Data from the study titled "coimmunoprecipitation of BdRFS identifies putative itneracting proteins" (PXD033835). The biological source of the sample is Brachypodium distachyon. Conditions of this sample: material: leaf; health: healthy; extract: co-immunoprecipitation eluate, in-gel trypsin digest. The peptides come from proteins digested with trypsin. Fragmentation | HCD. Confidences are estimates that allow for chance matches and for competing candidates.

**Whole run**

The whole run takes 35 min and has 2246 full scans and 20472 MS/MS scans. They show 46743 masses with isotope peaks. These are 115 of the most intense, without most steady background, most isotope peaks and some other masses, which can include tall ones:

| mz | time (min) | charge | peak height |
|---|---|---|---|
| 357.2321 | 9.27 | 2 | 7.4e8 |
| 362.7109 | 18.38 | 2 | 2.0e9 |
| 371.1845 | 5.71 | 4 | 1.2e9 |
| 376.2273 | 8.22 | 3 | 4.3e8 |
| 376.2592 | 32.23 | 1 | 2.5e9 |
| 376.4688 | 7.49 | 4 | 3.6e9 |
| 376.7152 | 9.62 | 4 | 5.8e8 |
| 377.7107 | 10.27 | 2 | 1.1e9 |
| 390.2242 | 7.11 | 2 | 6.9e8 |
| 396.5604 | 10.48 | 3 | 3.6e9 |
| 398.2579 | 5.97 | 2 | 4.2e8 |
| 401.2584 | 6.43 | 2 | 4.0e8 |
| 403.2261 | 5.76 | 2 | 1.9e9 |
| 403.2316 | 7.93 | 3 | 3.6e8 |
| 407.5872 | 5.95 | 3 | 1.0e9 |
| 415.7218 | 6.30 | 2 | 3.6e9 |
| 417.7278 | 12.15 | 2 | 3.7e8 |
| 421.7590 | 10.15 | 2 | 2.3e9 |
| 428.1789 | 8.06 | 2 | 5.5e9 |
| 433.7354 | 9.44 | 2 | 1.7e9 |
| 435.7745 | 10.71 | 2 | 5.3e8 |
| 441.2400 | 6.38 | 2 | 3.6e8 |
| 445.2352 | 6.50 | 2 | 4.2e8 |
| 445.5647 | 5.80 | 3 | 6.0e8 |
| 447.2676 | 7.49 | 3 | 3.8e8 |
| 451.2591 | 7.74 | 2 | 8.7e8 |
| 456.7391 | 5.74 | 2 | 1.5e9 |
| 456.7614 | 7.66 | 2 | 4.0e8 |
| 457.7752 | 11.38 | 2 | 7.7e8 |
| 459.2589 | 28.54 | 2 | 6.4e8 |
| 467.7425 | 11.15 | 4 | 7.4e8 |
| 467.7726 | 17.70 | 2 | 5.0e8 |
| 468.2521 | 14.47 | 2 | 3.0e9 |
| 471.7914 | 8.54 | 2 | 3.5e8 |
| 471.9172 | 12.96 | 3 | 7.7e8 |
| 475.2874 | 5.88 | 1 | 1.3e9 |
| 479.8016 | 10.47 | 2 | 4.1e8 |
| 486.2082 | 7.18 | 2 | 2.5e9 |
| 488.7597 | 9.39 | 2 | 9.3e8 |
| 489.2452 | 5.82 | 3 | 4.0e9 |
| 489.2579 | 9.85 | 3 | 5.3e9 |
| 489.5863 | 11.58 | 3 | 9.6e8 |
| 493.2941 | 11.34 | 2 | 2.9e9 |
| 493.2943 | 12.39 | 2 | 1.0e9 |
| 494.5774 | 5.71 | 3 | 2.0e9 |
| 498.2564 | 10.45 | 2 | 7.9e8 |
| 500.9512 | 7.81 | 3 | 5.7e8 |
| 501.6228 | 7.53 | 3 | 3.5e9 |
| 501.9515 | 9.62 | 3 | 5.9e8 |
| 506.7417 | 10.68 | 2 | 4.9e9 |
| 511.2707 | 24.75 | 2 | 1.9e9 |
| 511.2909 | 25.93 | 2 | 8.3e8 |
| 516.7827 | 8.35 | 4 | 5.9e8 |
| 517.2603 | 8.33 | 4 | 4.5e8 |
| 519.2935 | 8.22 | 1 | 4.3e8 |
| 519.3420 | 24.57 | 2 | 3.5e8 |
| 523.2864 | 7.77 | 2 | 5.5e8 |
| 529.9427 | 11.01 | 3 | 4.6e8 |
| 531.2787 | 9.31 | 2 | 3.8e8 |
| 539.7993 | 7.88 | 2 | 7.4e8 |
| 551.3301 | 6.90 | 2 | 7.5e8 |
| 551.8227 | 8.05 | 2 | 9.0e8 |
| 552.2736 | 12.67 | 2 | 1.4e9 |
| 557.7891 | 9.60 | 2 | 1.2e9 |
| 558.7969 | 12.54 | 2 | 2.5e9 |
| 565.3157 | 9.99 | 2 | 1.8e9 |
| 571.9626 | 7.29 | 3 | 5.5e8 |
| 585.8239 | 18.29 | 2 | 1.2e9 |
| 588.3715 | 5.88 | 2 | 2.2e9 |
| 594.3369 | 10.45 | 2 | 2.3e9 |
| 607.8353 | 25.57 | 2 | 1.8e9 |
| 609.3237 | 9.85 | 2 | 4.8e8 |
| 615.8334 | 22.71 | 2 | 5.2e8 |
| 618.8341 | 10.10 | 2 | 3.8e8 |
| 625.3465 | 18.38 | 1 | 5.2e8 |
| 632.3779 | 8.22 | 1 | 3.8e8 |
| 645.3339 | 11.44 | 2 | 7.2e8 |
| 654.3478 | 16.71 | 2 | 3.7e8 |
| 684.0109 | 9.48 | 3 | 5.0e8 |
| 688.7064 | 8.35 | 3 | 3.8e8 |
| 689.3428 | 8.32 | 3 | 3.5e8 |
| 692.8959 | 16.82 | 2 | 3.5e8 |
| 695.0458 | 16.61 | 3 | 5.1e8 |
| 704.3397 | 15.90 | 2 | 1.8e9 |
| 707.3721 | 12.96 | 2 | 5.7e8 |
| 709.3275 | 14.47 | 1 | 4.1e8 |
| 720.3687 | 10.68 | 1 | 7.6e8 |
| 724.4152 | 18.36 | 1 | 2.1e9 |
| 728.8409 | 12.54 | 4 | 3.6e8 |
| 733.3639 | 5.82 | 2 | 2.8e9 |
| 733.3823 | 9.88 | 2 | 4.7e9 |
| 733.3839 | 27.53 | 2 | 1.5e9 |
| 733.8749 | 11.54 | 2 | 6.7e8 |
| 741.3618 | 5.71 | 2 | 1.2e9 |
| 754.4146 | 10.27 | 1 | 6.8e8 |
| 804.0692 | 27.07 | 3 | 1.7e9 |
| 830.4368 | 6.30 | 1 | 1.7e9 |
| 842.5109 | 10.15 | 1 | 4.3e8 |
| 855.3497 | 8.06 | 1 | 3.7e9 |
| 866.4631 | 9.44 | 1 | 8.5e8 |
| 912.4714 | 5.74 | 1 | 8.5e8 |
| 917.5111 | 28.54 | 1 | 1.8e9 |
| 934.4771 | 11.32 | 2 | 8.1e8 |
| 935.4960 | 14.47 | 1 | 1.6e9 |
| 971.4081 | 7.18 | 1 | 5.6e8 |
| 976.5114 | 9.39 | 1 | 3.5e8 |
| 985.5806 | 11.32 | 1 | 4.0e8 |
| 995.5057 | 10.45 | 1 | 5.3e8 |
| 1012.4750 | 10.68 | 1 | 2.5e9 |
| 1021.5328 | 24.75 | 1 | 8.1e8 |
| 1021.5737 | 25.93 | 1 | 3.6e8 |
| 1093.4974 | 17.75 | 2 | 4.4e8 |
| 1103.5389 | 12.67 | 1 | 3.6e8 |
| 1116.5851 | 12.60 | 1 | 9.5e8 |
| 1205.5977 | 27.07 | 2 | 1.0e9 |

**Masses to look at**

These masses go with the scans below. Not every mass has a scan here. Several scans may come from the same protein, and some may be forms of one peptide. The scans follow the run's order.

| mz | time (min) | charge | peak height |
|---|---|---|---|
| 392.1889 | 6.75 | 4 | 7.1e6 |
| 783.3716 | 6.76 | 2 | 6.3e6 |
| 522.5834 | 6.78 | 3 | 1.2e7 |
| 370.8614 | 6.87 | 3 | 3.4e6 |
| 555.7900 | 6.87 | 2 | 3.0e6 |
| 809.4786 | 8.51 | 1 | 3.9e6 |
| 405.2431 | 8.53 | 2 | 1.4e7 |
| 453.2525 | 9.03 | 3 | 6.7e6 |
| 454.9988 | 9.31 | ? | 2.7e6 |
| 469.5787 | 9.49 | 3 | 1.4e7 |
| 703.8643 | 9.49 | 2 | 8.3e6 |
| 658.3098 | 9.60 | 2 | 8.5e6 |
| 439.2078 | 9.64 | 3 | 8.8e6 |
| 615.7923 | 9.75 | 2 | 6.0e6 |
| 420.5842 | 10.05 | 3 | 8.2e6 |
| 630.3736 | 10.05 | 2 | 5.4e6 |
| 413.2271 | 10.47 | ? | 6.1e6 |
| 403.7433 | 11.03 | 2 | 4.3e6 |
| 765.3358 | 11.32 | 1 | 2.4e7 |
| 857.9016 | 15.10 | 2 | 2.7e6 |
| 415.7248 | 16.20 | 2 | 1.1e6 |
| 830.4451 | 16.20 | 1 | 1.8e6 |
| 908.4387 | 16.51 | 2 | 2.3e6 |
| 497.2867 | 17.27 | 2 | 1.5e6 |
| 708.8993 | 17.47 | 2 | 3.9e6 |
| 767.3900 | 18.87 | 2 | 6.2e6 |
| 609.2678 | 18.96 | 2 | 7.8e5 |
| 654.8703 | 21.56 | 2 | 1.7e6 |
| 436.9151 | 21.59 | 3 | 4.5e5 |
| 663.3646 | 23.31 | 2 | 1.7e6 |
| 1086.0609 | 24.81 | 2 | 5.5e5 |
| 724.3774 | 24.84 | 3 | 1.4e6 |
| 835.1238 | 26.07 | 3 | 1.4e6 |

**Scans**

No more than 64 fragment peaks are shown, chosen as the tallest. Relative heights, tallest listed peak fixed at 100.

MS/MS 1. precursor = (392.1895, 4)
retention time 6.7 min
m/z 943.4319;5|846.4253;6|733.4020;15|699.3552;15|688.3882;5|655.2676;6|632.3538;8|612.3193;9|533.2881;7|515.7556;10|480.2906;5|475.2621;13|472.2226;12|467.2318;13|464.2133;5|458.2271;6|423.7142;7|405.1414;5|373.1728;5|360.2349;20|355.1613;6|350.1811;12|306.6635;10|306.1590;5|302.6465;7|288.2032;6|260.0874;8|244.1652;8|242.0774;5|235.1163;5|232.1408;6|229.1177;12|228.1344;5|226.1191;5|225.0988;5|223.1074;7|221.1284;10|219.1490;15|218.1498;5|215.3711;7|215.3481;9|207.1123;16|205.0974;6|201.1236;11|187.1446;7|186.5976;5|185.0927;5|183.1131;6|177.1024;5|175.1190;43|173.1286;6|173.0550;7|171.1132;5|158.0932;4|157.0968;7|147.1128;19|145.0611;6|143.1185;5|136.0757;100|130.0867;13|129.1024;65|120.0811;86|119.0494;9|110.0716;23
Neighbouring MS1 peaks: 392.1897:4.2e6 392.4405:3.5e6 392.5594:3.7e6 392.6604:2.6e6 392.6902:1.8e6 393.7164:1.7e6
Peaks accounted for: imm H at 110.0716 | imm F at 120.0811 | imm Y at 136.0757 | int GS at 145.0611 | int PS-CO at 157.0968 | y1-NH3 at 158.0932 | int DG at 173.0550 | y1 at 175.1190 | int PS at 185.0927 | a2 at 201.1236 | int SH at 225.0988 | b2 at 229.1177 | int DGS-H2O at 242.0774 | int DGS at 260.0874 | y5 2+ at 306.6635 | y6 2+ at 350.1811 | b4-H2O at 355.1613 | y3 at 360.2349 | b4 at 373.1728 | y7 2+ at 423.7142 | y8 2+ at 467.2318 | y4 at 475.2621 | y9 2+ at 515.7556 | y5 at 612.3193 | y6 at 699.3552 | y7 at 846.4253
Possible identities: {"IDGSYPSFSHDGKR": 0.99}
Protein: Dipeptidylpeptidase IV N-terminal domain-containing protein (BRADI_1g02270v3, A0A0Q3GP71)

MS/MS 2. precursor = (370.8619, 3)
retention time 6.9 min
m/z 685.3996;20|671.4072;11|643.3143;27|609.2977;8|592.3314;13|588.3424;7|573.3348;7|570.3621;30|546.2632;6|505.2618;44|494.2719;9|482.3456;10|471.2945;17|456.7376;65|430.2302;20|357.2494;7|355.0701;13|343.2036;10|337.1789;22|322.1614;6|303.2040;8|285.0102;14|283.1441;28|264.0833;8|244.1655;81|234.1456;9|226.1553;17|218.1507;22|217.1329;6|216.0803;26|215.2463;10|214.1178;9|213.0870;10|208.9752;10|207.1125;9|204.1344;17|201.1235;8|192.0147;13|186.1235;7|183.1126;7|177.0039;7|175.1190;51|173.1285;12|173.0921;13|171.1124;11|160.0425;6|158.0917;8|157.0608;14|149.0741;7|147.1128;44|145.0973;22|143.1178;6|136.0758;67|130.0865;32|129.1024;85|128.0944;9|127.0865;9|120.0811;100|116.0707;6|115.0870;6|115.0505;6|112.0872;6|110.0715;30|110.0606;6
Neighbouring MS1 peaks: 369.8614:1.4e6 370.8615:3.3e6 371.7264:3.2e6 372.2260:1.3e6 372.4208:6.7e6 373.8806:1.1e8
Peaks accounted for: imm R-NH3 at 112.0872 | imm F at 120.0811 | imm Y at 136.0758 | y1-NH3 at 158.0917 | a2 at 171.1124 | y1 at 175.1190 | y8 3+ at 337.1789 | y7 2+ at 456.7376 | y4 at 494.2719 | y8 2+ at 505.2618 | y5 at 609.2977
Possible identities: {"TPFRDGYVR": 0.85}
Protein: Glutamate--cysteine ligase (LOC100837682, I1HMP3)

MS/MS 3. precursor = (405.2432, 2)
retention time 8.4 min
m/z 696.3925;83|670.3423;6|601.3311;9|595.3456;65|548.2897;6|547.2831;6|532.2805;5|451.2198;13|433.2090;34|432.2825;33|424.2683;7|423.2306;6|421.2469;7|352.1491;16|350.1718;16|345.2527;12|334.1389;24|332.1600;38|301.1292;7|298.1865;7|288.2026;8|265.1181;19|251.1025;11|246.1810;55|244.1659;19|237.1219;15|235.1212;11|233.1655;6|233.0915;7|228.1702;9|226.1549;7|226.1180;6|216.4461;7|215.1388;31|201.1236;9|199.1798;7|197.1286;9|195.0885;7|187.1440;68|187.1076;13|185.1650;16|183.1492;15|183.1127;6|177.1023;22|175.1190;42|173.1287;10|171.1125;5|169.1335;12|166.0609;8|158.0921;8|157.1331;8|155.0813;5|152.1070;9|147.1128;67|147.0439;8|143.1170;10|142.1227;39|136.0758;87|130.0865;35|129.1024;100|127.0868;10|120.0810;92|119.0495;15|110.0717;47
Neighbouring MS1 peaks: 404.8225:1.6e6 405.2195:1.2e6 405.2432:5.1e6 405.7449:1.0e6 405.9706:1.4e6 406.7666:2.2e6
Peaks accounted for: y1-H2O at 129.1024 | y1-NH3 at 130.0865 | imm Y at 136.0758 | y1 at 147.1128 | a2 at 187.1440 | b2-H2O at 197.1286 | b2 at 215.1388 | y2-H2O at 228.1702 | y2 at 246.1810 | int YSV-H2O at 332.1600 | int TYS-H2O at 334.1389 | y3 at 345.2527 | int YSV at 350.1718 | int TYS at 352.1491 | y4 at 432.2825 | int TYSV at 451.2198 | y5 at 595.3456 | y6 at 696.3925
Possible identities: {"ITYSVVK": 0.95}
Protein: V-type proton ATPase catalytic subunit A (LOC100842214, I1GVU2)

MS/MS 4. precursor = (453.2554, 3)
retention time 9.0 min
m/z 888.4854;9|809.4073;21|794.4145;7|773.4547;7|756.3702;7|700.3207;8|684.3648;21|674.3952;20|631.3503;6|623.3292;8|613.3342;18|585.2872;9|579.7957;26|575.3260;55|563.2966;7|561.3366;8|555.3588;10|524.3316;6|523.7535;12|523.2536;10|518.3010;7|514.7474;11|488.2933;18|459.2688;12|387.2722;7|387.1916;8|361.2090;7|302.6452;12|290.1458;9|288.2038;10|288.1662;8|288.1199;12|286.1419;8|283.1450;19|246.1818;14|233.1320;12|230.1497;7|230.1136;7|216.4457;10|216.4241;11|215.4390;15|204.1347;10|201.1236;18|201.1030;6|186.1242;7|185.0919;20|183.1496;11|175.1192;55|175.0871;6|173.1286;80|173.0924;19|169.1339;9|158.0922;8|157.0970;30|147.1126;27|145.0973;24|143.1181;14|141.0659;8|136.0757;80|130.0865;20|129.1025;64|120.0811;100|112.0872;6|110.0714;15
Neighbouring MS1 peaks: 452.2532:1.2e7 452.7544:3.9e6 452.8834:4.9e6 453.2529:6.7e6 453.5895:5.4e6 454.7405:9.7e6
Peaks accounted for: imm R-NH3 at 112.0872 | a2 at 157.0970 | y1-NH3 at 158.0922 | y1 at 175.1192 | b2 at 185.0919 | int ADV at 286.1419 | int TAD at 288.1199 | y6 2+ at 288.1662 | y5 at 488.2933 | y6 at 575.3260 | b6 at 585.2872 | y7 at 674.3952 | y8 at 773.4547 | y9 at 888.4854
Possible identities: {"SPITADVVSGAGKR": 0.99}
Protein: Peptidase S9 prolyl oligopeptidase catalytic domain-containing protein (LOC100823141, I1GZT3)

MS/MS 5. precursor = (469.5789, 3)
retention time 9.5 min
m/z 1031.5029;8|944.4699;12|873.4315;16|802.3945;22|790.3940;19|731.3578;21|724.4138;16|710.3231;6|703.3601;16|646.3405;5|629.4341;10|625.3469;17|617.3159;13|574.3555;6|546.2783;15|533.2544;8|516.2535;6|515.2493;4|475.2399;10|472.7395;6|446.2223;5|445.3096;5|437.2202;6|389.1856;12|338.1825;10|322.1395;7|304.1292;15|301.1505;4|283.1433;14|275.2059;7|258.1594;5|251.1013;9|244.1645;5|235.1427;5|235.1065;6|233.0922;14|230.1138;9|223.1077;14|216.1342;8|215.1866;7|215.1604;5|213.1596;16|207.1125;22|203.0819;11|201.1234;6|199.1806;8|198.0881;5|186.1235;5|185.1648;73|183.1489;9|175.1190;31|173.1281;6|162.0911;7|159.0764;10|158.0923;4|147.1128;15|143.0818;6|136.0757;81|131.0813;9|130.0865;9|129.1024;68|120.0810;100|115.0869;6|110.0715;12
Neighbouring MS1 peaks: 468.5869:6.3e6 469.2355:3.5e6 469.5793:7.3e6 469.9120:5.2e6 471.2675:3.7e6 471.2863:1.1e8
Peaks accounted for: imm H at 110.0715 | int AA-CO at 115.0869 | int SA-CO at 131.0813 | imm Y at 136.0757 | int AA at 143.0818 | y1-NH3 at 158.0923 | int SA at 159.0764 | y1 at 175.1190 | a2 at 185.1648 | b2 at 213.1596 | int YS-CO at 223.1077 | int SAA at 230.1138 | int YS-H2O at 233.0922 | int YS at 251.1013 | int SAAA at 301.1505 | int YSA-H2O at 304.1292 | int YSA at 322.1395 | y2 at 338.1825 | y8 2+ at 437.2202 | y9 2+ at 472.7395 | y3 at 475.2399 | y10 2+ at 516.2535 | y4 at 546.2783 | y5 at 617.3159 | y6 at 731.3578 | y7 at 802.3945 | y8 at 873.4315 | y9 at 944.4699 | y10 at 1031.5029
Possible identities: {"LVYSAAANAAHYR": 0.99}
Protein: Large ribosomal subunit protein uL22c (rpl22, B3TN89)

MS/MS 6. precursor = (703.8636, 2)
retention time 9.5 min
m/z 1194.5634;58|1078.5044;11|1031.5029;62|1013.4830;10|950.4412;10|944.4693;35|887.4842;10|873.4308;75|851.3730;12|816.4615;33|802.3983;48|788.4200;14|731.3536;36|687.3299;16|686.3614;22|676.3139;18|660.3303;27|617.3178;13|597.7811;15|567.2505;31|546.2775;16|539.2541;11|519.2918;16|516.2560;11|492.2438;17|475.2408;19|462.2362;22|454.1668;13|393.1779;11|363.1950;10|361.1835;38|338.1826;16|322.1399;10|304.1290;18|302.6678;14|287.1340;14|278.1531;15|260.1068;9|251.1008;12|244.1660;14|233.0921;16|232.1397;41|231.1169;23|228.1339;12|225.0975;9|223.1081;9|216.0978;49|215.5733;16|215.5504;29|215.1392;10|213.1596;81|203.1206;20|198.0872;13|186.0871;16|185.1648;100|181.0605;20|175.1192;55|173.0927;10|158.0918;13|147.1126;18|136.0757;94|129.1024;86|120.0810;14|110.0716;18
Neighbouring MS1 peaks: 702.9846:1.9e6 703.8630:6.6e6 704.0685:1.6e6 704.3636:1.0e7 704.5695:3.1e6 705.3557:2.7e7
Same neutral mass as scan 5, in a different charge state and at about the same time. The peaks in common include scan 5's y4, y5, y6, y7, y8, y9, y10 and y10 2+.
Peaks accounted for: imm H at 110.0716 | imm Y at 136.0757 | y1-NH3 at 158.0918 | y1 at 175.1192 | a2 at 185.1648 | int AN at 186.0871 | b2 at 213.1596 | int YS-CO at 223.1081 | int YS-H2O at 233.0921 | int YS at 251.1008 | int YSA-H2O at 304.1290 | int YSA at 322.1399 | y2 at 338.1826 | int YSAA at 393.1779 | y3 at 475.2408 | y10 2+ at 516.2560 | y4 at 546.2775 | y11 2+ at 597.7811 | y5 at 617.3178 | y6 at 731.3536 | y7 at 802.3983 | y8 at 873.4308 | y9 at 944.4693 | y10-H2O at 1013.4830 | y10 at 1031.5029 | y11 at 1194.5634
Possible identities: {"LVYSAAANAAHYR": 0.99}
Protein: Large ribosomal subunit protein uL22c (rpl22, B3TN89)

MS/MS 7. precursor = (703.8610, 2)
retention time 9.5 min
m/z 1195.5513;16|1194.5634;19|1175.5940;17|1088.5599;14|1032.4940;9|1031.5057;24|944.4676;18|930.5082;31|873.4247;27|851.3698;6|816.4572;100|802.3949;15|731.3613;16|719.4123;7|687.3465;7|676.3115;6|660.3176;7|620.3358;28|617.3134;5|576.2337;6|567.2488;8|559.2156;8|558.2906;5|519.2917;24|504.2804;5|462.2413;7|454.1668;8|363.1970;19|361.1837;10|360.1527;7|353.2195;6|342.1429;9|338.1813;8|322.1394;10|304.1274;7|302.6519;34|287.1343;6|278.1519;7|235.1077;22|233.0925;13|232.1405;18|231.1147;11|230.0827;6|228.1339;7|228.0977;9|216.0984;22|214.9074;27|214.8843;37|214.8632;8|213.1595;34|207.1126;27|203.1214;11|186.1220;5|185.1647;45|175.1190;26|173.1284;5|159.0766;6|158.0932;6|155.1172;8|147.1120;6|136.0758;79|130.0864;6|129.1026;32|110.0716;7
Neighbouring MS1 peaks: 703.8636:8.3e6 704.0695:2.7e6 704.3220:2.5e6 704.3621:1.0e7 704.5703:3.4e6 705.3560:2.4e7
Same precursor as scan 6 and at about the same time. Recurring here: that scan's y2, y5, y6, y7, y8, y9, y10 and y11.
Peaks accounted for: imm H at 110.0716 | imm Y at 136.0758 | y1-NH3 at 158.0932 | y1 at 175.1190 | a2 at 185.1647 | b2 at 213.1595 | int YSA-H2O at 304.1274 | int YSA at 322.1394 | y2 at 338.1813 | y5 at 617.3134 | y6 at 731.3613 | y7 at 802.3949 | y8 at 873.4247 | y9 at 944.4676 | y10 at 1031.5057 | y11 at 1194.5634
Possible identities: {"LVYSAAANAAHYR": 0.99}
Protein: Large ribosomal subunit protein uL22c (rpl22, B3TN89)

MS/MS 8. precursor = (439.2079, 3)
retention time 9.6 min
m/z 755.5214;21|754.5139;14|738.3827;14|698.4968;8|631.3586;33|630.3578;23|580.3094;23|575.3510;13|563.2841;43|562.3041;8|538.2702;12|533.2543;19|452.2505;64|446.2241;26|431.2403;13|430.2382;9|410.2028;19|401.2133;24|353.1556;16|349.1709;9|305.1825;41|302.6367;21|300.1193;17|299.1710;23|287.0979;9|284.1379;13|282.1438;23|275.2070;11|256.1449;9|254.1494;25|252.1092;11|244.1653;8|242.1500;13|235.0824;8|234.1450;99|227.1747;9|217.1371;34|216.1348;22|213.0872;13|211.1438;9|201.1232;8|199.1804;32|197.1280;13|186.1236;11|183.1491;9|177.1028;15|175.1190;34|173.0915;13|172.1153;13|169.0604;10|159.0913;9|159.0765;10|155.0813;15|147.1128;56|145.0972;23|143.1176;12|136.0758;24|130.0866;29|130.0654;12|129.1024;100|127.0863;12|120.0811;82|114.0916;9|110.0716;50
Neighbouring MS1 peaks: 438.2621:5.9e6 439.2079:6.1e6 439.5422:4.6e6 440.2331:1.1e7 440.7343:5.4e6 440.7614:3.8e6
Peaks accounted for: imm H at 110.0716 | imm F at 120.0811 | y1-H2O at 129.1024 | y1-NH3 at 130.0866 | y1 at 147.1128 | imm W at 159.0913 | y2-H2O at 216.1348 | y2 at 234.1450 | int SPD at 300.1193 | y3 at 349.1709 | b3 at 353.1556 | y4 at 446.2241 | y5 at 533.2543
Possible identities: {"TNHPWFSPDSK": 0.99}
Protein: Dipeptidylpeptidase IV N-terminal domain-containing protein (BRADI_1g02270v3, A0A0Q3GP71)

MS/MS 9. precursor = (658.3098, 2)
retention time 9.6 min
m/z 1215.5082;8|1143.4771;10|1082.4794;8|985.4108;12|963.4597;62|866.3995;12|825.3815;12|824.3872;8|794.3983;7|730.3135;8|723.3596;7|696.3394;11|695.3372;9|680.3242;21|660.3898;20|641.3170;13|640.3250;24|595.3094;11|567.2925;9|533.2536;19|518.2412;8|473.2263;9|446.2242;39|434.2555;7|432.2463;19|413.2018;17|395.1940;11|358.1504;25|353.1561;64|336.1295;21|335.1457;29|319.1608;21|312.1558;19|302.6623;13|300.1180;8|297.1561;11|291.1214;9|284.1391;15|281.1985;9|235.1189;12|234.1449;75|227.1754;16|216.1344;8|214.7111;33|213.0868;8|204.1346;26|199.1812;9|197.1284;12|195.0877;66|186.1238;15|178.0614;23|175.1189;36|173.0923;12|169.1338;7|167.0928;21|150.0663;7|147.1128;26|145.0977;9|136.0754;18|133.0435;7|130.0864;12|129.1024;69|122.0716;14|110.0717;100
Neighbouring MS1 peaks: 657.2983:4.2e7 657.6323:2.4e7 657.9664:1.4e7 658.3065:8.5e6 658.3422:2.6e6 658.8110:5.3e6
The same neutral mass as scan 8, in a different charge state and at about the same time. The peaks in common include that scan's b3, y1, y2, y4 and y5.
Peaks accounted for: imm H at 110.0717 | y1-H2O at 129.1024 | y1-NH3 at 130.0864 | y1 at 147.1128 | y2-H2O at 216.1344 | y2 at 234.1449 | int SPD at 300.1180 | b3-H2O at 335.1457 | b3-NH3 at 336.1295 | b3 at 353.1561 | y4 at 446.2242 | y8-H2O 2+ at 473.2263 | int PWFS at 518.2412 | y5 at 533.2536 | y6 at 680.3242 | y7 at 866.3995 | y8 at 963.4597
Possible identities: {"TNHPWFSPDSK": 0.99}
Protein: Dipeptidylpeptidase IV N-terminal domain-containing protein (BRADI_1g02270v3, A0A0Q3GP71)

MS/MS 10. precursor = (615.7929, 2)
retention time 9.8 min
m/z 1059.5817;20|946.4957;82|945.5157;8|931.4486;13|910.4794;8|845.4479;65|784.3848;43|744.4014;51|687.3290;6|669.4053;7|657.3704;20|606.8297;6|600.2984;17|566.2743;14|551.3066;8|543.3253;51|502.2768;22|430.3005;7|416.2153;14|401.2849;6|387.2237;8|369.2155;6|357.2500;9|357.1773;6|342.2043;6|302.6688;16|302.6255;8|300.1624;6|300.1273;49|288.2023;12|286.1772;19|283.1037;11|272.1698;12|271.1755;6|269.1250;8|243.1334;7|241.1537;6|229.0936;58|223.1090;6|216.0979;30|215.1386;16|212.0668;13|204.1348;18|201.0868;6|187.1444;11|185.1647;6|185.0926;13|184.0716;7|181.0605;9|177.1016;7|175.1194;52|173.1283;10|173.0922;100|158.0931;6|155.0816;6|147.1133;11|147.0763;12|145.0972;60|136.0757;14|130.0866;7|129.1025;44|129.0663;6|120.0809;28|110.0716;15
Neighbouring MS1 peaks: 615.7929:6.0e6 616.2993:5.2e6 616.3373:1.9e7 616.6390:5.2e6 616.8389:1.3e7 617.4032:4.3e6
Peaks accounted for: imm F at 120.0809 | y1-H2O at 129.1025 | y1-NH3 at 130.0866 | y1 at 147.1133 | y2 at 204.1348 | b2-NH3 at 212.0668 | b2 at 229.0936 | b3-NH3 at 283.1037 | b3 at 300.1273 | y4 at 416.2153 | y6 at 600.2984 | y7 at 687.3290 | y8 at 784.3848 | y9 at 931.4486
Possible identities: {"NNAFPSPSPDGK": 0.99}
Protein: Dipeptidylpeptidase IV N-terminal domain-containing protein (BRADI_1g02270v3, A0A0Q3GP71)
Further peaks fit a co-eluting peptide: TALTTSNPSALR/2 at m/z 616.34, with b2 at 173.0922 | y1 at 175.1194 | b3 at 286.1772 | y2 at 288.2023 | b4 at 387.2237 | y5 at 543.3253 | y6 at 657.3704 | y7 at 744.4014 | y8 at 845.4479 | y9 at 946.4957 | y10 at 1059.5817

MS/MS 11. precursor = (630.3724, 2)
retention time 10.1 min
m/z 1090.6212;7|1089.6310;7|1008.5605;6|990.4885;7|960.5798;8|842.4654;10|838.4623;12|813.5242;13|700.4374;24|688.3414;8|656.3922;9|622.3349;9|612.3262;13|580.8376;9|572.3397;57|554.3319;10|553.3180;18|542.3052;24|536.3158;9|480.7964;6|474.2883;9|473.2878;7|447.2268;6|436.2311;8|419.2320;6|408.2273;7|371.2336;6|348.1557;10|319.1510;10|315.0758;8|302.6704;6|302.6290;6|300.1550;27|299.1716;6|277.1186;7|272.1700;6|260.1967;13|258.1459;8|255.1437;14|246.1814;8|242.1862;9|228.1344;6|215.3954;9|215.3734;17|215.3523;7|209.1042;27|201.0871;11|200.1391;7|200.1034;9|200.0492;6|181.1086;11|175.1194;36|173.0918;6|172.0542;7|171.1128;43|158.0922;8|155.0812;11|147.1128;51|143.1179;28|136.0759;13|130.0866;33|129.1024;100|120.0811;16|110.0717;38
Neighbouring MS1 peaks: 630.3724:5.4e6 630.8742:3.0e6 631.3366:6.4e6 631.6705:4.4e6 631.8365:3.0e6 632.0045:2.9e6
Peaks accounted for: imm F at 120.0811 | y1-H2O at 129.1024 | y1-NH3 at 130.0866 | a2 at 143.1179 | y1 at 147.1128 | int PG at 155.0812 | b2 at 171.1128 | int AE-CO at 173.0918 | int AE at 201.0871 | y2-H2O at 242.1862 | y2 at 260.1967 | int EF at 277.1186 | b3 at 300.1550 | int AEF at 348.1557 | a4 at 419.2320 | b4 at 447.2268 | y9 2+ at 480.7964 | y10-H2O 2+ at 536.3158 | y6-H2O at 554.3319 | y6 at 572.3397 | y11 2+ at 580.8376 | y7 at 700.4374 | y8 at 813.5242 | y9 at 960.5798 | y10 at 1089.6310
Possible identities: {"VAEFLKPGGTIK": 0.90}

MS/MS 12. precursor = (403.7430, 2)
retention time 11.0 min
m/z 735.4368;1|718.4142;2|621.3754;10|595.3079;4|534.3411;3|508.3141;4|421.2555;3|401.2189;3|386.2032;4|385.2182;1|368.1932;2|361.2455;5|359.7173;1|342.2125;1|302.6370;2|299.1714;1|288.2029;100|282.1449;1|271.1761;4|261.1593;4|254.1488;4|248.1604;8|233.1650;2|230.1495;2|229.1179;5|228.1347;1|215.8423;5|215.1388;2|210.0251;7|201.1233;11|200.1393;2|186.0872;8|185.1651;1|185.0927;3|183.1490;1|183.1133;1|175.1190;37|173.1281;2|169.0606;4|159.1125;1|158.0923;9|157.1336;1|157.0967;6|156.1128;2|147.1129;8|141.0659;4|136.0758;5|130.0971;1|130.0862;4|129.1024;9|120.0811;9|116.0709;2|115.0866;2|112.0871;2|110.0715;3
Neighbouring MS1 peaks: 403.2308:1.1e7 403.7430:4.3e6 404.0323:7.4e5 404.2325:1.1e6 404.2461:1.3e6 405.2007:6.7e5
Peaks accounted for: imm F at 120.0811 | y1-H2O at 129.1024 | y1-NH3 at 130.0862 | y1 at 147.1129 | a2 at 158.0923 | b2-NH3 at 169.0606 | b2 at 186.0872 | y2-H2O at 230.1495 | y2 at 248.1604 | a3 at 271.1761 | b3-NH3 at 282.1449 | b3 at 299.1714 | y3 at 361.2455 | y4 at 508.3141 | y6-NH3 at 718.4142 | y6 at 735.4368
Possible identities: {"ANLFITK": 0.99}
Protein: Large ribosomal subunit protein uL22c (rpl22, B3TN89)

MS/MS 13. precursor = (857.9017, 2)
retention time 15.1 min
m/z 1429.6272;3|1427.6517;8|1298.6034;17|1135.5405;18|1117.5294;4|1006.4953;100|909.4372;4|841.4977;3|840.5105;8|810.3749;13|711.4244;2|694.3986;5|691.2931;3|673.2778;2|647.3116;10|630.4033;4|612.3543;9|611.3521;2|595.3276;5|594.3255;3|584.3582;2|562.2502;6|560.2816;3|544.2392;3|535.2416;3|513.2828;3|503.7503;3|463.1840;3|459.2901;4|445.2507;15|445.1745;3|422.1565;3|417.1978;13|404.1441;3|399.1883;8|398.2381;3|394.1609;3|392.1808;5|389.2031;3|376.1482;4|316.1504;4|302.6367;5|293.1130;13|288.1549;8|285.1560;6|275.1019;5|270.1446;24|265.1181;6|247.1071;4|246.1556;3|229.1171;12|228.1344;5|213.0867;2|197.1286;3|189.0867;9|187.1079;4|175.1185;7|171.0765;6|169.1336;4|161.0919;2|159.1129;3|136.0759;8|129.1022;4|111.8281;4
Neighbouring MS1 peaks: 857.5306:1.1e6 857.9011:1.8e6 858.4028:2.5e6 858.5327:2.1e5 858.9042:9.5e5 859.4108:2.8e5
Peaks accounted for: imm Y at 136.0759 | int SV-CO at 159.1129 | a2 at 161.0919 | int PV-CO at 169.1336 | b2-H2O at 171.0765 | y1 at 175.1185 | int SV at 187.1079 | b2 at 189.0867 | int PV at 197.1286 | int VE at 229.1171 | y2 at 246.1556 | int EY-CO at 265.1181 | b3-H2O at 270.1446 | int EY-H2O at 275.1019 | b3 at 288.1549 | int EY at 293.1130 | int SVE at 316.1504 | a4 at 389.2031 | int VEY at 392.1808 | b4-H2O at 399.1883 | int EYE-H2O at 404.1441 | b4 at 417.1978 | int EYE at 422.1565 | y4 at 445.2507 | y9 2+ at 503.7503 | y5 at 560.2816 | b5-H2O at 562.2502 | y6 at 647.3116 | b6-H2O at 691.2931 | y7 at 810.3749 | y8 at 909.4372 | y9 at 1006.4953 | y10-H2O at 1117.5294 | y10 at 1135.5405 | y11 at 1298.6034 | y12 at 1427.6517
Possible identities: {"TSVEYEPVYSDAQAR": 0.99}
Protein: Aconitase/3-isopropylmalate dehydratase large subunit alpha/beta/alpha domain-containing protein (LOC100844388, I1HWP9)

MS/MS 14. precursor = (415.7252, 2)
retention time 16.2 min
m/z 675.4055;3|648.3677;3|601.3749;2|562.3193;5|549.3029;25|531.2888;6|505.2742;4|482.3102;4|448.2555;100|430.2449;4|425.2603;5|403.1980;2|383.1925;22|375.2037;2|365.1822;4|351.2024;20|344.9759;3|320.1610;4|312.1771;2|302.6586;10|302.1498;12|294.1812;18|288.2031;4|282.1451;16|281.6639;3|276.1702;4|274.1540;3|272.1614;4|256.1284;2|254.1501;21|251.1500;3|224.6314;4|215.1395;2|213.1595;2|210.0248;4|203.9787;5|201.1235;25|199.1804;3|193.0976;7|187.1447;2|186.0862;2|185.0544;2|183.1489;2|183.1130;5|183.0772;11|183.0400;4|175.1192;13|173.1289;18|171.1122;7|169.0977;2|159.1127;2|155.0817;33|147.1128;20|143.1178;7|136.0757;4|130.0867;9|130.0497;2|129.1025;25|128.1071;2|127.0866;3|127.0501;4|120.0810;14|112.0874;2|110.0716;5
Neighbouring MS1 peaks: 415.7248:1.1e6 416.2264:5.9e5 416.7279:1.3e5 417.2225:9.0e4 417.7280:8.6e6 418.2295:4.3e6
Peaks accounted for: imm F at 120.0810 | y1-H2O at 129.1025 | y1-NH3 at 130.0867 | int AV-CO at 143.1178 | y1 at 147.1128 | a2 at 155.0817 | int AV at 171.1122 | int VT-CO at 173.1289 | b2 at 183.0772 | int VT-H2O at 183.1130 | int VT at 201.1235 | y4 2+ at 224.6314 | a3 at 254.1501 | int TPG at 256.1284 | int AVT at 272.1614 | y2-H2O at 276.1702 | b3 at 282.1451 | y2 at 294.1812 | int PGF at 302.1498 | y3 at 351.2024 | b4-H2O at 365.1822 | b4 at 383.1925 | int TPGF at 403.1980 | y4-H2O at 430.2449 | y4 at 448.2555 | y5-H2O at 531.2888 | y5 at 549.3029 | y6 at 648.3677
Possible identities: {"[-17.0265]-QAVTPGFK": 0.99}
Protein: Serine hydroxymethyltransferase (LOC100825964, I1ILT7)

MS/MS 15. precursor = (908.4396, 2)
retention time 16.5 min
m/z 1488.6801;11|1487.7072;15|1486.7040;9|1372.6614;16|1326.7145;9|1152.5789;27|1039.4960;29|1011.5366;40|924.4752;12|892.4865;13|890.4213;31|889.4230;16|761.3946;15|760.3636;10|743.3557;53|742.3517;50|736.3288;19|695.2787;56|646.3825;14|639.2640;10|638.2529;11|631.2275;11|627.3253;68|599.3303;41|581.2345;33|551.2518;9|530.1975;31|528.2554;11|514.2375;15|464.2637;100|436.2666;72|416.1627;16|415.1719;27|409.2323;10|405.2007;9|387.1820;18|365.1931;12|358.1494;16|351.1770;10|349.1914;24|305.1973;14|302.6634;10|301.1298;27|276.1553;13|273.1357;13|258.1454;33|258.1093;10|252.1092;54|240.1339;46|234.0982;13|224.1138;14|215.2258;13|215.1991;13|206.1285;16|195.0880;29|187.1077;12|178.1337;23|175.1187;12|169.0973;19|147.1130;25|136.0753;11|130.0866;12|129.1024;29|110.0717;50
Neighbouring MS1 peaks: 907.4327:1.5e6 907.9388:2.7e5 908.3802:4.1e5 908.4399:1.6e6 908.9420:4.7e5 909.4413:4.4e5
Peaks accounted for: y1-H2O at 129.1024 | y1-NH3 at 130.0866 | imm Y at 136.0753 | y1 at 147.1130 | b2-H2O at 169.0973 | b2 at 187.1077 | b3-H2O at 240.1339 | int AAN[+0.9840] at 258.1093 | b3 at 258.1454 | y2 at 276.1553 | y3-H2O at 387.1820 | y3 at 405.2007 | y5 at 646.3825 | b8-NH3 at 760.3636 | y6 at 761.3946 | y7 at 924.4752 | y8 at 1039.4960 | y9 at 1152.5789 | y11 at 1372.6614 | y12 at 1487.7072
Possible identities: {"VSAAN[+0.9840]GYIDYDKLEEK": 0.95}
Protein: Serine hydroxymethyltransferase (LOC100825964, I1ILT7)

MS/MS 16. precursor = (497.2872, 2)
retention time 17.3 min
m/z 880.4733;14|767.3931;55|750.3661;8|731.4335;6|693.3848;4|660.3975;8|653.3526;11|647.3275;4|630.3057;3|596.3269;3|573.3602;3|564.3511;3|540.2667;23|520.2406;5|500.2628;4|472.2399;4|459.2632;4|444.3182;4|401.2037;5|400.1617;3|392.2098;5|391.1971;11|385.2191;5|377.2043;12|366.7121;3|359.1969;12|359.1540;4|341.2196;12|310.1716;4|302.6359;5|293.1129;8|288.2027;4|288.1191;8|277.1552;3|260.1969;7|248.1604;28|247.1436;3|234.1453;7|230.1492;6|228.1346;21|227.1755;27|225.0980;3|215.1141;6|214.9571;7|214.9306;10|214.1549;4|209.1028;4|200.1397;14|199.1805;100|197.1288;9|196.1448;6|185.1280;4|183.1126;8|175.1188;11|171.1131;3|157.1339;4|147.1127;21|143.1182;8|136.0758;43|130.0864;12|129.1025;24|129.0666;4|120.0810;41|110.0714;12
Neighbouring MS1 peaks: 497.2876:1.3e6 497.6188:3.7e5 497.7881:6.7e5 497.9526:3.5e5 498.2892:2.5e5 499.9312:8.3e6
Peaks accounted for: y1-H2O at 129.1025 | y1-NH3 at 130.0864 | imm Y at 136.0758 | y1 at 147.1127 | a2 at 199.1805 | int LN-CO at 200.1397 | b2 at 227.1755 | int LN at 228.1346 | y2-H2O at 230.1492 | y2 at 248.1604 | int LY at 277.1552 | int YE at 293.1129 | b3 at 341.2196 | y3-H2O at 359.1969 | y3 at 377.2043 | int NLY at 391.1971 | int NLYE at 520.2406 | y4 at 540.2667 | y5 at 653.3526 | y6-NH3 at 750.3661 | y6 at 767.3931 | y7 at 880.4733
Possible identities: {"LLNLYETK": 0.99}
Protein: Glutamate--cysteine ligase (LOC100837682, I1HMP3)
Further peaks fit a co-eluting peptide: KYHAFLASEAIIK/3 at m/z 497.62, with y2 at 260.1969 | y4 at 444.3182 | b4 at 500.2628 | y5 at 573.3602 | b5 at 647.3275 | y6 at 660.3975 | y7 at 731.4335

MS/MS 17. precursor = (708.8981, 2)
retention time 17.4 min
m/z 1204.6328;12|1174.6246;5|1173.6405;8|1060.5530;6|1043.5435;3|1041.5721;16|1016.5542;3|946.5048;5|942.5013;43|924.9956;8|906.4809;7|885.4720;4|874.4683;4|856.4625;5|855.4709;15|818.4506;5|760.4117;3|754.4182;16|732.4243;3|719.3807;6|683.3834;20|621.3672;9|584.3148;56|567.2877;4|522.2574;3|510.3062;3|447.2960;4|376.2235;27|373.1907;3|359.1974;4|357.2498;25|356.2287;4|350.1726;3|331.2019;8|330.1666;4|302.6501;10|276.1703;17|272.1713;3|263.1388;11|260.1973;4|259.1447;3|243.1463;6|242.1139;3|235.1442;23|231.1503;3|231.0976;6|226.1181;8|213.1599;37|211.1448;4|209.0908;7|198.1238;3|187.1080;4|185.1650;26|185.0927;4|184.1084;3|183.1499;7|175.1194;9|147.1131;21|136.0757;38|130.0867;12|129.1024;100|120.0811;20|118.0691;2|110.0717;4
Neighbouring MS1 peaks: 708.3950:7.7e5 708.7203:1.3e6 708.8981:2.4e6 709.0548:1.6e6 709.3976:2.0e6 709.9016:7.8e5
Peaks accounted for: imm Y at 136.0757 | y1 at 175.1194 | int SP at 185.0927 | a2 at 185.1650 | int VS at 187.1080 | b2 at 213.1599 | int PAG at 226.1181 | int VY-CO at 235.1442 | int GSP at 242.1139 | int VY at 263.1388 | y2 at 272.1713 | int YVS at 350.1726 | b3 at 376.2235 | y6-NH3 at 567.2877 | y6 at 584.3148 | y7 at 683.3834 | y8 at 754.4182 | y9 at 855.4709 | y10 at 942.5013 | y11 at 1041.5721 | y12 at 1204.6328
Possible identities: {"LVYVSTAVPAGSPR": 0.99}
Protein: Dipeptidylpeptidase IV N-terminal domain-containing protein (BRADI_1g02270v3, A0A0Q3GP71)

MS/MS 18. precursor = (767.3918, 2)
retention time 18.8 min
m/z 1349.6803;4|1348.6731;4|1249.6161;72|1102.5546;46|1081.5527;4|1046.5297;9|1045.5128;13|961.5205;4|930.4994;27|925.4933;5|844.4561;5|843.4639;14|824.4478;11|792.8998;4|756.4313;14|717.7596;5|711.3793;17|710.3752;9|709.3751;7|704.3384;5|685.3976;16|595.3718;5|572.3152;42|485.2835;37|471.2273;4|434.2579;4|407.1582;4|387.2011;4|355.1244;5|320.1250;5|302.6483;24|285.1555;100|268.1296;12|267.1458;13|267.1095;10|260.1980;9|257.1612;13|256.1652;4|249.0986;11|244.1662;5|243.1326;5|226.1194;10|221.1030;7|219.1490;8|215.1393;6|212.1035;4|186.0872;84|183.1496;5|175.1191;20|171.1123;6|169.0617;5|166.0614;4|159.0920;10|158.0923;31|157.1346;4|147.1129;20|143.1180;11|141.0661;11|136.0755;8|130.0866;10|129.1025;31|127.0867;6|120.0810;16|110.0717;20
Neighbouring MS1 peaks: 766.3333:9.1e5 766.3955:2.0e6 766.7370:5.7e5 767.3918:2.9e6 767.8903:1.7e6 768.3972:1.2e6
Peaks accounted for: imm F at 120.0810 | int AV-CO at 143.1180 | a2 at 158.0923 | b2-NH3 at 169.0617 | int AV at 171.1123 | y1 at 175.1191 | b2 at 186.0872 | int PGG at 212.1035 | a3 at 257.1612 | b3-H2O at 267.1458 | b3-NH3 at 268.1296 | b3 at 285.1555 | int FGD at 320.1250 | int FGDS at 407.1582 | y5 at 485.2835 | y6 at 572.3152 | y7 at 685.3976 | y8 at 756.4313 | y9 at 843.4639 | y10 at 930.4994 | y12 at 1102.5546 | y13 at 1249.6161 | y14 at 1348.6731 | y14 13C at 1349.6803
Possible identities: {"NAVFGDSSALSPGGVR": 0.99}
Protein: Serine hydroxymethyltransferase (LOC100825964, I1ILT7)

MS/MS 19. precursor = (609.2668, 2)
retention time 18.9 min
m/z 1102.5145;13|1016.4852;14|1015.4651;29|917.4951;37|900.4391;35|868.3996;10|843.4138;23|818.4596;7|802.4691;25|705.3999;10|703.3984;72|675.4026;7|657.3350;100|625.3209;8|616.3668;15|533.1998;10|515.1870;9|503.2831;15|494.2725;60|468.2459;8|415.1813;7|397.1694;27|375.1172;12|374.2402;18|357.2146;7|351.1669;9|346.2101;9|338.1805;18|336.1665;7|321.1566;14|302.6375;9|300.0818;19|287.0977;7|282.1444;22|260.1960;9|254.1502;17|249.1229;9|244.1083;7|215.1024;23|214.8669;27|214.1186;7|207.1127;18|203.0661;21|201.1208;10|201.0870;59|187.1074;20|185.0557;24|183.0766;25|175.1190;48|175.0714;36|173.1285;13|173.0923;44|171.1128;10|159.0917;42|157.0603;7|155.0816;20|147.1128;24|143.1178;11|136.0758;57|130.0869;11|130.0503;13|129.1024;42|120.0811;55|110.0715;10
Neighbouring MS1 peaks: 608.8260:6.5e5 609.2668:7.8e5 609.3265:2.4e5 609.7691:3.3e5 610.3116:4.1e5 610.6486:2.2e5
Peaks accounted for: imm Y at 136.0758 | imm W at 159.0917 | a2 at 175.0714 | y1 at 175.1190 | b2-H2O at 185.0557 | b2 at 203.0661 | b3-H2O at 300.0818 | y2-NH3 at 321.1566 | y2 at 338.1805 | b4 at 375.1172 | y4 at 494.2725 | y5 at 657.3350 | y6 at 843.4138 | y7 at 900.4391 | y8 at 1015.4651
Possible identities: {"DSDGWYGVYR": 0.99}
Protein: Dipeptidylpeptidase IV N-terminal domain-containing protein (BRADI_1g02270v3, A0A0Q3GP71)
Further peaks fit a co-eluting peptide: EAVNVSLENLK/2 at m/z 608.33, with y1 at 147.1128 | b2 at 201.0870 | y2 at 260.1960 | y3 at 374.2402 | y4 at 503.2831 | y5 at 616.3668 | y6 at 703.3984 | y7 at 802.4691

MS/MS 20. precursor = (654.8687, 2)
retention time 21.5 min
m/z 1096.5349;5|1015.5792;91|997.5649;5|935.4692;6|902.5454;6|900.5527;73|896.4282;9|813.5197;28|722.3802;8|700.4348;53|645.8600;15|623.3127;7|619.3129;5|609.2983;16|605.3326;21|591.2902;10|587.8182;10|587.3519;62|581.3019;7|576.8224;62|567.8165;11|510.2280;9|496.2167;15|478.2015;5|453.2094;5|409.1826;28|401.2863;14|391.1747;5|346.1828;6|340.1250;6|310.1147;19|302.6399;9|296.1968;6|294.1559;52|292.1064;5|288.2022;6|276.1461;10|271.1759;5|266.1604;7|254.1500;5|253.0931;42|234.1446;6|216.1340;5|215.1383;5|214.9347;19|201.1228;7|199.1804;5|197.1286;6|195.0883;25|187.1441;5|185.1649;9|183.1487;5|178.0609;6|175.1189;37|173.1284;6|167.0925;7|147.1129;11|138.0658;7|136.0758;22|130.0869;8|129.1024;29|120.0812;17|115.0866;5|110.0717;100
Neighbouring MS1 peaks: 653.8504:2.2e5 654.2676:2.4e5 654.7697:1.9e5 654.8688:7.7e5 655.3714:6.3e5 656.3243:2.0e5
Peaks accounted for: imm H at 110.0717 | a2 at 129.1024 | int GH-CO at 167.0925 | int SL-CO at 173.1284 | y1 at 175.1189 | int GH at 195.0883 | int SL at 201.1228 | int HD at 253.0931 | a3 at 266.1604 | y2-NH3 at 271.1759 | b3-H2O at 276.1461 | y2 at 288.2022 | b3 at 294.1559 | int GHD at 310.1147 | int HDS at 340.1250 | b4-H2O at 391.1747 | y3 at 401.2863 | b4 at 409.1826 | int HDSL at 453.2094 | b5-H2O at 478.2015 | b5 at 496.2167 | b11 2+ at 567.8165 | y10 2+ at 576.8224 | a6 at 581.3019 | y5 at 587.3519 | b6-H2O at 591.2902 | y11 2+ at 605.3326 | b6 at 609.2983 | prec-H2O 2+ at 645.8600 | y6 at 700.4348 | b7 at 722.3802 | y7 at 813.5197 | y8 at 900.5527 | y9-H2O at 997.5649 | y9 at 1015.5792
Possible identities: {"VGHDSLIGEIIR": 0.99}
Protein: V-type proton ATPase catalytic subunit A (LOC100842214, I1GVU2)

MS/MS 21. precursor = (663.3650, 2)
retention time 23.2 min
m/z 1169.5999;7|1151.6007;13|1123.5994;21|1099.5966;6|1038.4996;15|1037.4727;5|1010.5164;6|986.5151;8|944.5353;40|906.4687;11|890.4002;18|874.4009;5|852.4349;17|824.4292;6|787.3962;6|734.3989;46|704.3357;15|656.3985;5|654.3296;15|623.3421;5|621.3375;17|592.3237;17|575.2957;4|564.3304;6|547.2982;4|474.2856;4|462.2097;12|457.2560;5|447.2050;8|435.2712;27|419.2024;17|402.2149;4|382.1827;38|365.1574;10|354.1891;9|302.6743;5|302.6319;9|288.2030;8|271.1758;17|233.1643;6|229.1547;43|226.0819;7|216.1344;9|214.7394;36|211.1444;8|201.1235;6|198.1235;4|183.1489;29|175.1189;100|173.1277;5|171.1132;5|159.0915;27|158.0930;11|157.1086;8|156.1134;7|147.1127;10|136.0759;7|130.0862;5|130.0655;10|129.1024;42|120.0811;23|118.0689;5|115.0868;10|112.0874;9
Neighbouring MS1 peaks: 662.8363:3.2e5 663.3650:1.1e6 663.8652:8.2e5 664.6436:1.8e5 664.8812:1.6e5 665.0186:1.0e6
Peaks accounted for: imm R-NH3 at 112.0874 | imm Y at 136.0759 | y1-H2O at 157.1086 | y1-NH3 at 158.0930 | imm W at 159.0915 | y1 at 175.1189 | int PI-CO at 183.1489 | int PI at 211.1444 | b2 at 226.0819 | y2-NH3 at 271.1758 | y2 at 288.2030 | a3 at 354.1891 | b3-NH3 at 365.1574 | b3 at 382.1827 | int PYW at 447.2050 | y3-NH3 at 457.2560 | b4-NH3 at 462.2097 | y3 at 474.2856 | b5-NH3 at 575.2957 | b5 at 592.3237 | y5 at 734.3989 | b7 at 852.4349 | y7 at 944.5353 | a9 at 1123.5994 | b9 at 1151.6007
Possible identities: {"[-17.0265]-QNRPIPYWIR": 0.99}
Protein: 60S ribosomal protein L39 (BRADI_1g47501v3, A0A0Q3H8F8)

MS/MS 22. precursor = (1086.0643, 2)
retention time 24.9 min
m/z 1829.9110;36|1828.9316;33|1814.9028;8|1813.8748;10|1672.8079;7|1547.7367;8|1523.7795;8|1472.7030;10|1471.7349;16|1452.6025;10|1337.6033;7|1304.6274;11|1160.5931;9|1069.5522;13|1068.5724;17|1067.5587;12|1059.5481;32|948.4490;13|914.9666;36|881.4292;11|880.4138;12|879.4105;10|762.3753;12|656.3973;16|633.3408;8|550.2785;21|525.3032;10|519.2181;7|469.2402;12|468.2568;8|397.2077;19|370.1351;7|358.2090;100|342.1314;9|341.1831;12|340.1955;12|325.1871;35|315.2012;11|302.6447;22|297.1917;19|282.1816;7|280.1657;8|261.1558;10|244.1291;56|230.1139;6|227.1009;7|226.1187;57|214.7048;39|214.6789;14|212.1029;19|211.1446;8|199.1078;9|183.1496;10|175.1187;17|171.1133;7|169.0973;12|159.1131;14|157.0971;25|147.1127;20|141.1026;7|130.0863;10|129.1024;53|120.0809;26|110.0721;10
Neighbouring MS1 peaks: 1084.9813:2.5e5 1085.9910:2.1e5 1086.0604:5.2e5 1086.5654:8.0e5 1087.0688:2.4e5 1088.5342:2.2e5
Peaks accounted for: imm F at 120.0809 | a2 at 129.1024 | y1-NH3 at 130.0863 | int PA-CO at 141.1026 | y1 at 147.1127 | b2 at 157.0971 | int PA at 169.0973 | int PN at 212.1029 | b3-H2O at 226.1187 | b3 at 244.1291 | y2 at 261.1558 | int PAL at 282.1816 | b4-H2O at 325.1871 | y3-H2O at 340.1955 | y3-NH3 at 341.1831 | y3 at 358.2090 | int PALD at 397.2077 | y4-H2O at 468.2568 | y4-NH3 at 469.2402 | int PALDK at 525.3032 | y5 at 633.3408 | y6 at 762.3753 | y15 2+ at 914.9666 | y7 at 948.4490 | y10 at 1304.6274 | y12 at 1547.7367 | y15 at 1828.9316
Possible identities: {"GVSVPALDKDQLWEFQPNK": 0.99}
Protein: V-type proton ATPase catalytic subunit A (LOC100842214, I1GVU2)

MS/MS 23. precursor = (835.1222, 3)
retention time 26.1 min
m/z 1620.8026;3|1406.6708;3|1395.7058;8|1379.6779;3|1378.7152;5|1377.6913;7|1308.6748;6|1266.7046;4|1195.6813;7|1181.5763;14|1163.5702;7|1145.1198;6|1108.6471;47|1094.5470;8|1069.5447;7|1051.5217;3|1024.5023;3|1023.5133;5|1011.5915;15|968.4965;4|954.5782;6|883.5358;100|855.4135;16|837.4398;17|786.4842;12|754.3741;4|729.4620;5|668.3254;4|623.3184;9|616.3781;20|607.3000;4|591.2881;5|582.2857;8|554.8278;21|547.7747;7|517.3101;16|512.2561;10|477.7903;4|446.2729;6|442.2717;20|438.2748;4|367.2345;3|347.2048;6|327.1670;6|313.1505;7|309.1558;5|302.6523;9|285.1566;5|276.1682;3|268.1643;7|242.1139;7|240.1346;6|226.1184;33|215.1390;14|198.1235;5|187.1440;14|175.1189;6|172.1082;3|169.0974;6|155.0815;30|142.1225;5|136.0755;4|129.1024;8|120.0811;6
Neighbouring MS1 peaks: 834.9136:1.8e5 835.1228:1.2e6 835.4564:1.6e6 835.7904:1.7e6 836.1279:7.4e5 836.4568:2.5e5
Peaks accounted for: imm F at 120.0811 | int PG at 155.0815 | int PA at 169.0974 | y1 at 175.1189 | a2 at 187.1440 | b2 at 215.1390 | int PGA at 226.1184 | int PAA at 240.1346 | int SPG at 242.1139 | int PGI at 268.1643 | y2 at 276.1682 | int ASPG at 313.1505 | int PAAS at 327.1670 | y3 at 347.2048 | int PGIV at 367.2345 | int PGIVA at 438.2748 | y9 2+ at 442.2717 | y4 at 446.2729 | y10 2+ at 477.7903 | y5 at 517.3101 | y12 2+ at 554.8278 | int PPGFHA at 607.3000 | y6 at 616.3781 | y7 at 729.4620 | y8 at 786.4842 | y9 at 883.5358 | y10 at 954.5782 | b9 at 968.4965 | y11 at 1011.5915 | b10 at 1069.5447 | y12 at 1108.6471 | y24 2+ at 1145.1198 | y13 at 1195.6813 | b13 at 1308.6748 | b14-H2O at 1377.6913 | b14 at 1395.7058
Possible identities: {"ITPPGFHAFTPAASPGAPGIVAVATR": 0.99}
Protein: Dipeptidylpeptidase IV N-terminal domain-containing protein (BRADI_1g02270v3, A0A0Q3GP71)

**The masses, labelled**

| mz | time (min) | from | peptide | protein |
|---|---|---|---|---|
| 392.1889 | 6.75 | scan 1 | IDGSYPSFSHDGKR | Dipeptidylpeptidase IV N-terminal domain-containing protein (A0A0Q3GP71) |
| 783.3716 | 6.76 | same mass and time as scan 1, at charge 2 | IDGSYPSFSHDGKR | Dipeptidylpeptidase IV N-terminal domain-containing protein (A0A0Q3GP71) |
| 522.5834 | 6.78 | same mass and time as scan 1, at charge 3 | IDGSYPSFSHDGKR | Dipeptidylpeptidase IV N-terminal domain-containing protein (A0A0Q3GP71) |
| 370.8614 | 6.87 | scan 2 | TPFRDGYVR | Glutamate--cysteine ligase (I1HMP3) |
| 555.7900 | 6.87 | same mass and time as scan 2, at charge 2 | TPFRDGYVR | Glutamate--cysteine ligase (I1HMP3) |
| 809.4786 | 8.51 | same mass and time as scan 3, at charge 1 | ITYSVVK | V-type proton ATPase catalytic subunit A (I1GVU2) |
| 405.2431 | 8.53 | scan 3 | ITYSVVK | V-type proton ATPase catalytic subunit A (I1GVU2) |
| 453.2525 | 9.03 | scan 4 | SPITADVVSGAGKR | Peptidase S9 prolyl oligopeptidase catalytic domain-containing protein (I1GZT3) |
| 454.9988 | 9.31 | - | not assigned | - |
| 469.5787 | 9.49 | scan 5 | LVYSAAANAAHYR | rpl22 |
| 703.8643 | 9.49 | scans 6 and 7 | LVYSAAANAAHYR | rpl22 |
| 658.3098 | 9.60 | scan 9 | TNHPWFSPDSK | Dipeptidylpeptidase IV N-terminal domain-containing protein (A0A0Q3GP71) |
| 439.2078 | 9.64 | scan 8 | TNHPWFSPDSK | Dipeptidylpeptidase IV N-terminal domain-containing protein (A0A0Q3GP71) |
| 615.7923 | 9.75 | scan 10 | NNAFPSPSPDGK | Dipeptidylpeptidase IV N-terminal domain-containing protein (A0A0Q3GP71) |
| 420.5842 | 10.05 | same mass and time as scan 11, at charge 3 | VAEFLKPGGTIK | - |
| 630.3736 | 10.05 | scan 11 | VAEFLKPGGTIK | - |
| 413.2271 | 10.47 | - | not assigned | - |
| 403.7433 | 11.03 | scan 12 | ANLFITK | rpl22 |
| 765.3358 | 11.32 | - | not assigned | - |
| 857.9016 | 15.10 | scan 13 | TSVEYEPVYSDAQAR | Aconitase/3-isopropylmalate dehydratase large subunit alpha/beta/alpha domain-containing protein (I1HWP9) |
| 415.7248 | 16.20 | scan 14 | [-17.0265]-QAVTPGFK | Serine hydroxymethyltransferase (I1ILT7) |
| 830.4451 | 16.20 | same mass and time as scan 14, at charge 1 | [-17.0265]-QAVTPGFK | Serine hydroxymethyltransferase (I1ILT7) |
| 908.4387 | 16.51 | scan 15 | VSAAN[+0.9840]GYIDYDKLEEK | Serine hydroxymethyltransferase (I1ILT7) |
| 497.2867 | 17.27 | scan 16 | LLNLYETK | Glutamate--cysteine ligase (I1HMP3) |
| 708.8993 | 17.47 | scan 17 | LVYVSTAVPAGSPR | Dipeptidylpeptidase IV N-terminal domain-containing protein (A0A0Q3GP71) |
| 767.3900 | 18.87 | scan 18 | NAVFGDSSALSPGGVR | Serine hydroxymethyltransferase (I1ILT7) |
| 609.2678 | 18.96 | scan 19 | DSDGWYGVYR | Dipeptidylpeptidase IV N-terminal domain-containing protein (A0A0Q3GP71) |
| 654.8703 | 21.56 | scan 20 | VGHDSLIGEIIR | V-type proton ATPase catalytic subunit A (I1GVU2) |
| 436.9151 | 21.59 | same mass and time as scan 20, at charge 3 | VGHDSLIGEIIR | V-type proton ATPase catalytic subunit A (I1GVU2) |
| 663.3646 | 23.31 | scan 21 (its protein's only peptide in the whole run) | [-17.0265]-QNRPIPYWIR | 60S ribosomal protein L39 (A0A0Q3H8F8) (rests on one peptide) |
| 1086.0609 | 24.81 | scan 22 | GVSVPALDKDQLWEFQPNK | V-type proton ATPase catalytic subunit A (I1GVU2) |
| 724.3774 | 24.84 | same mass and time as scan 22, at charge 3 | GVSVPALDKDQLWEFQPNK | V-type proton ATPase catalytic subunit A (I1GVU2) |
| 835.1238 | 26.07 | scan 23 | ITPPGFHAFTPAASPGAPGIVAVATR | Dipeptidylpeptidase IV N-terminal domain-containing protein (A0A0Q3GP71) |

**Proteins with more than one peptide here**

- Scans 1, 8, 9, 10, 17, 19 and 23: 6 peptides of Dipeptidylpeptidase IV N-terminal domain-containing protein (BRADI_1g02270v3, A0A0Q3GP71). These scans cover residues 202-215, 309-318, 334-359, 440-453, 535-546 and 633-643 of its 745 residues.
- Scans 2 and 16: 2 peptides of Glutamate--cysteine ligase (LOC100837682, I1HMP3). These scans cover residues 426-434 and 476-483 of its 497 residues.
- Scans 3, 20 and 22: 3 peptides of V-type proton ATPase catalytic subunit A (LOC100842214, I1GVU2). These scans cover residues 46-57, 122-140 and 567-573 of its 621 residues.
- Scans 5, 6, 7 and 12: 2 peptides of Large ribosomal subunit protein uL22c (rpl22, B3TN89). These scans cover residues 85-97 and 102-108 of its 149 residues.
- Scans 14, 15 and 18: 3 peptides of Serine hydroxymethyltransferase (LOC100825964, I1ILT7). These scans cover residues 206-221, 350-357 and 419-434 of its 516 residues.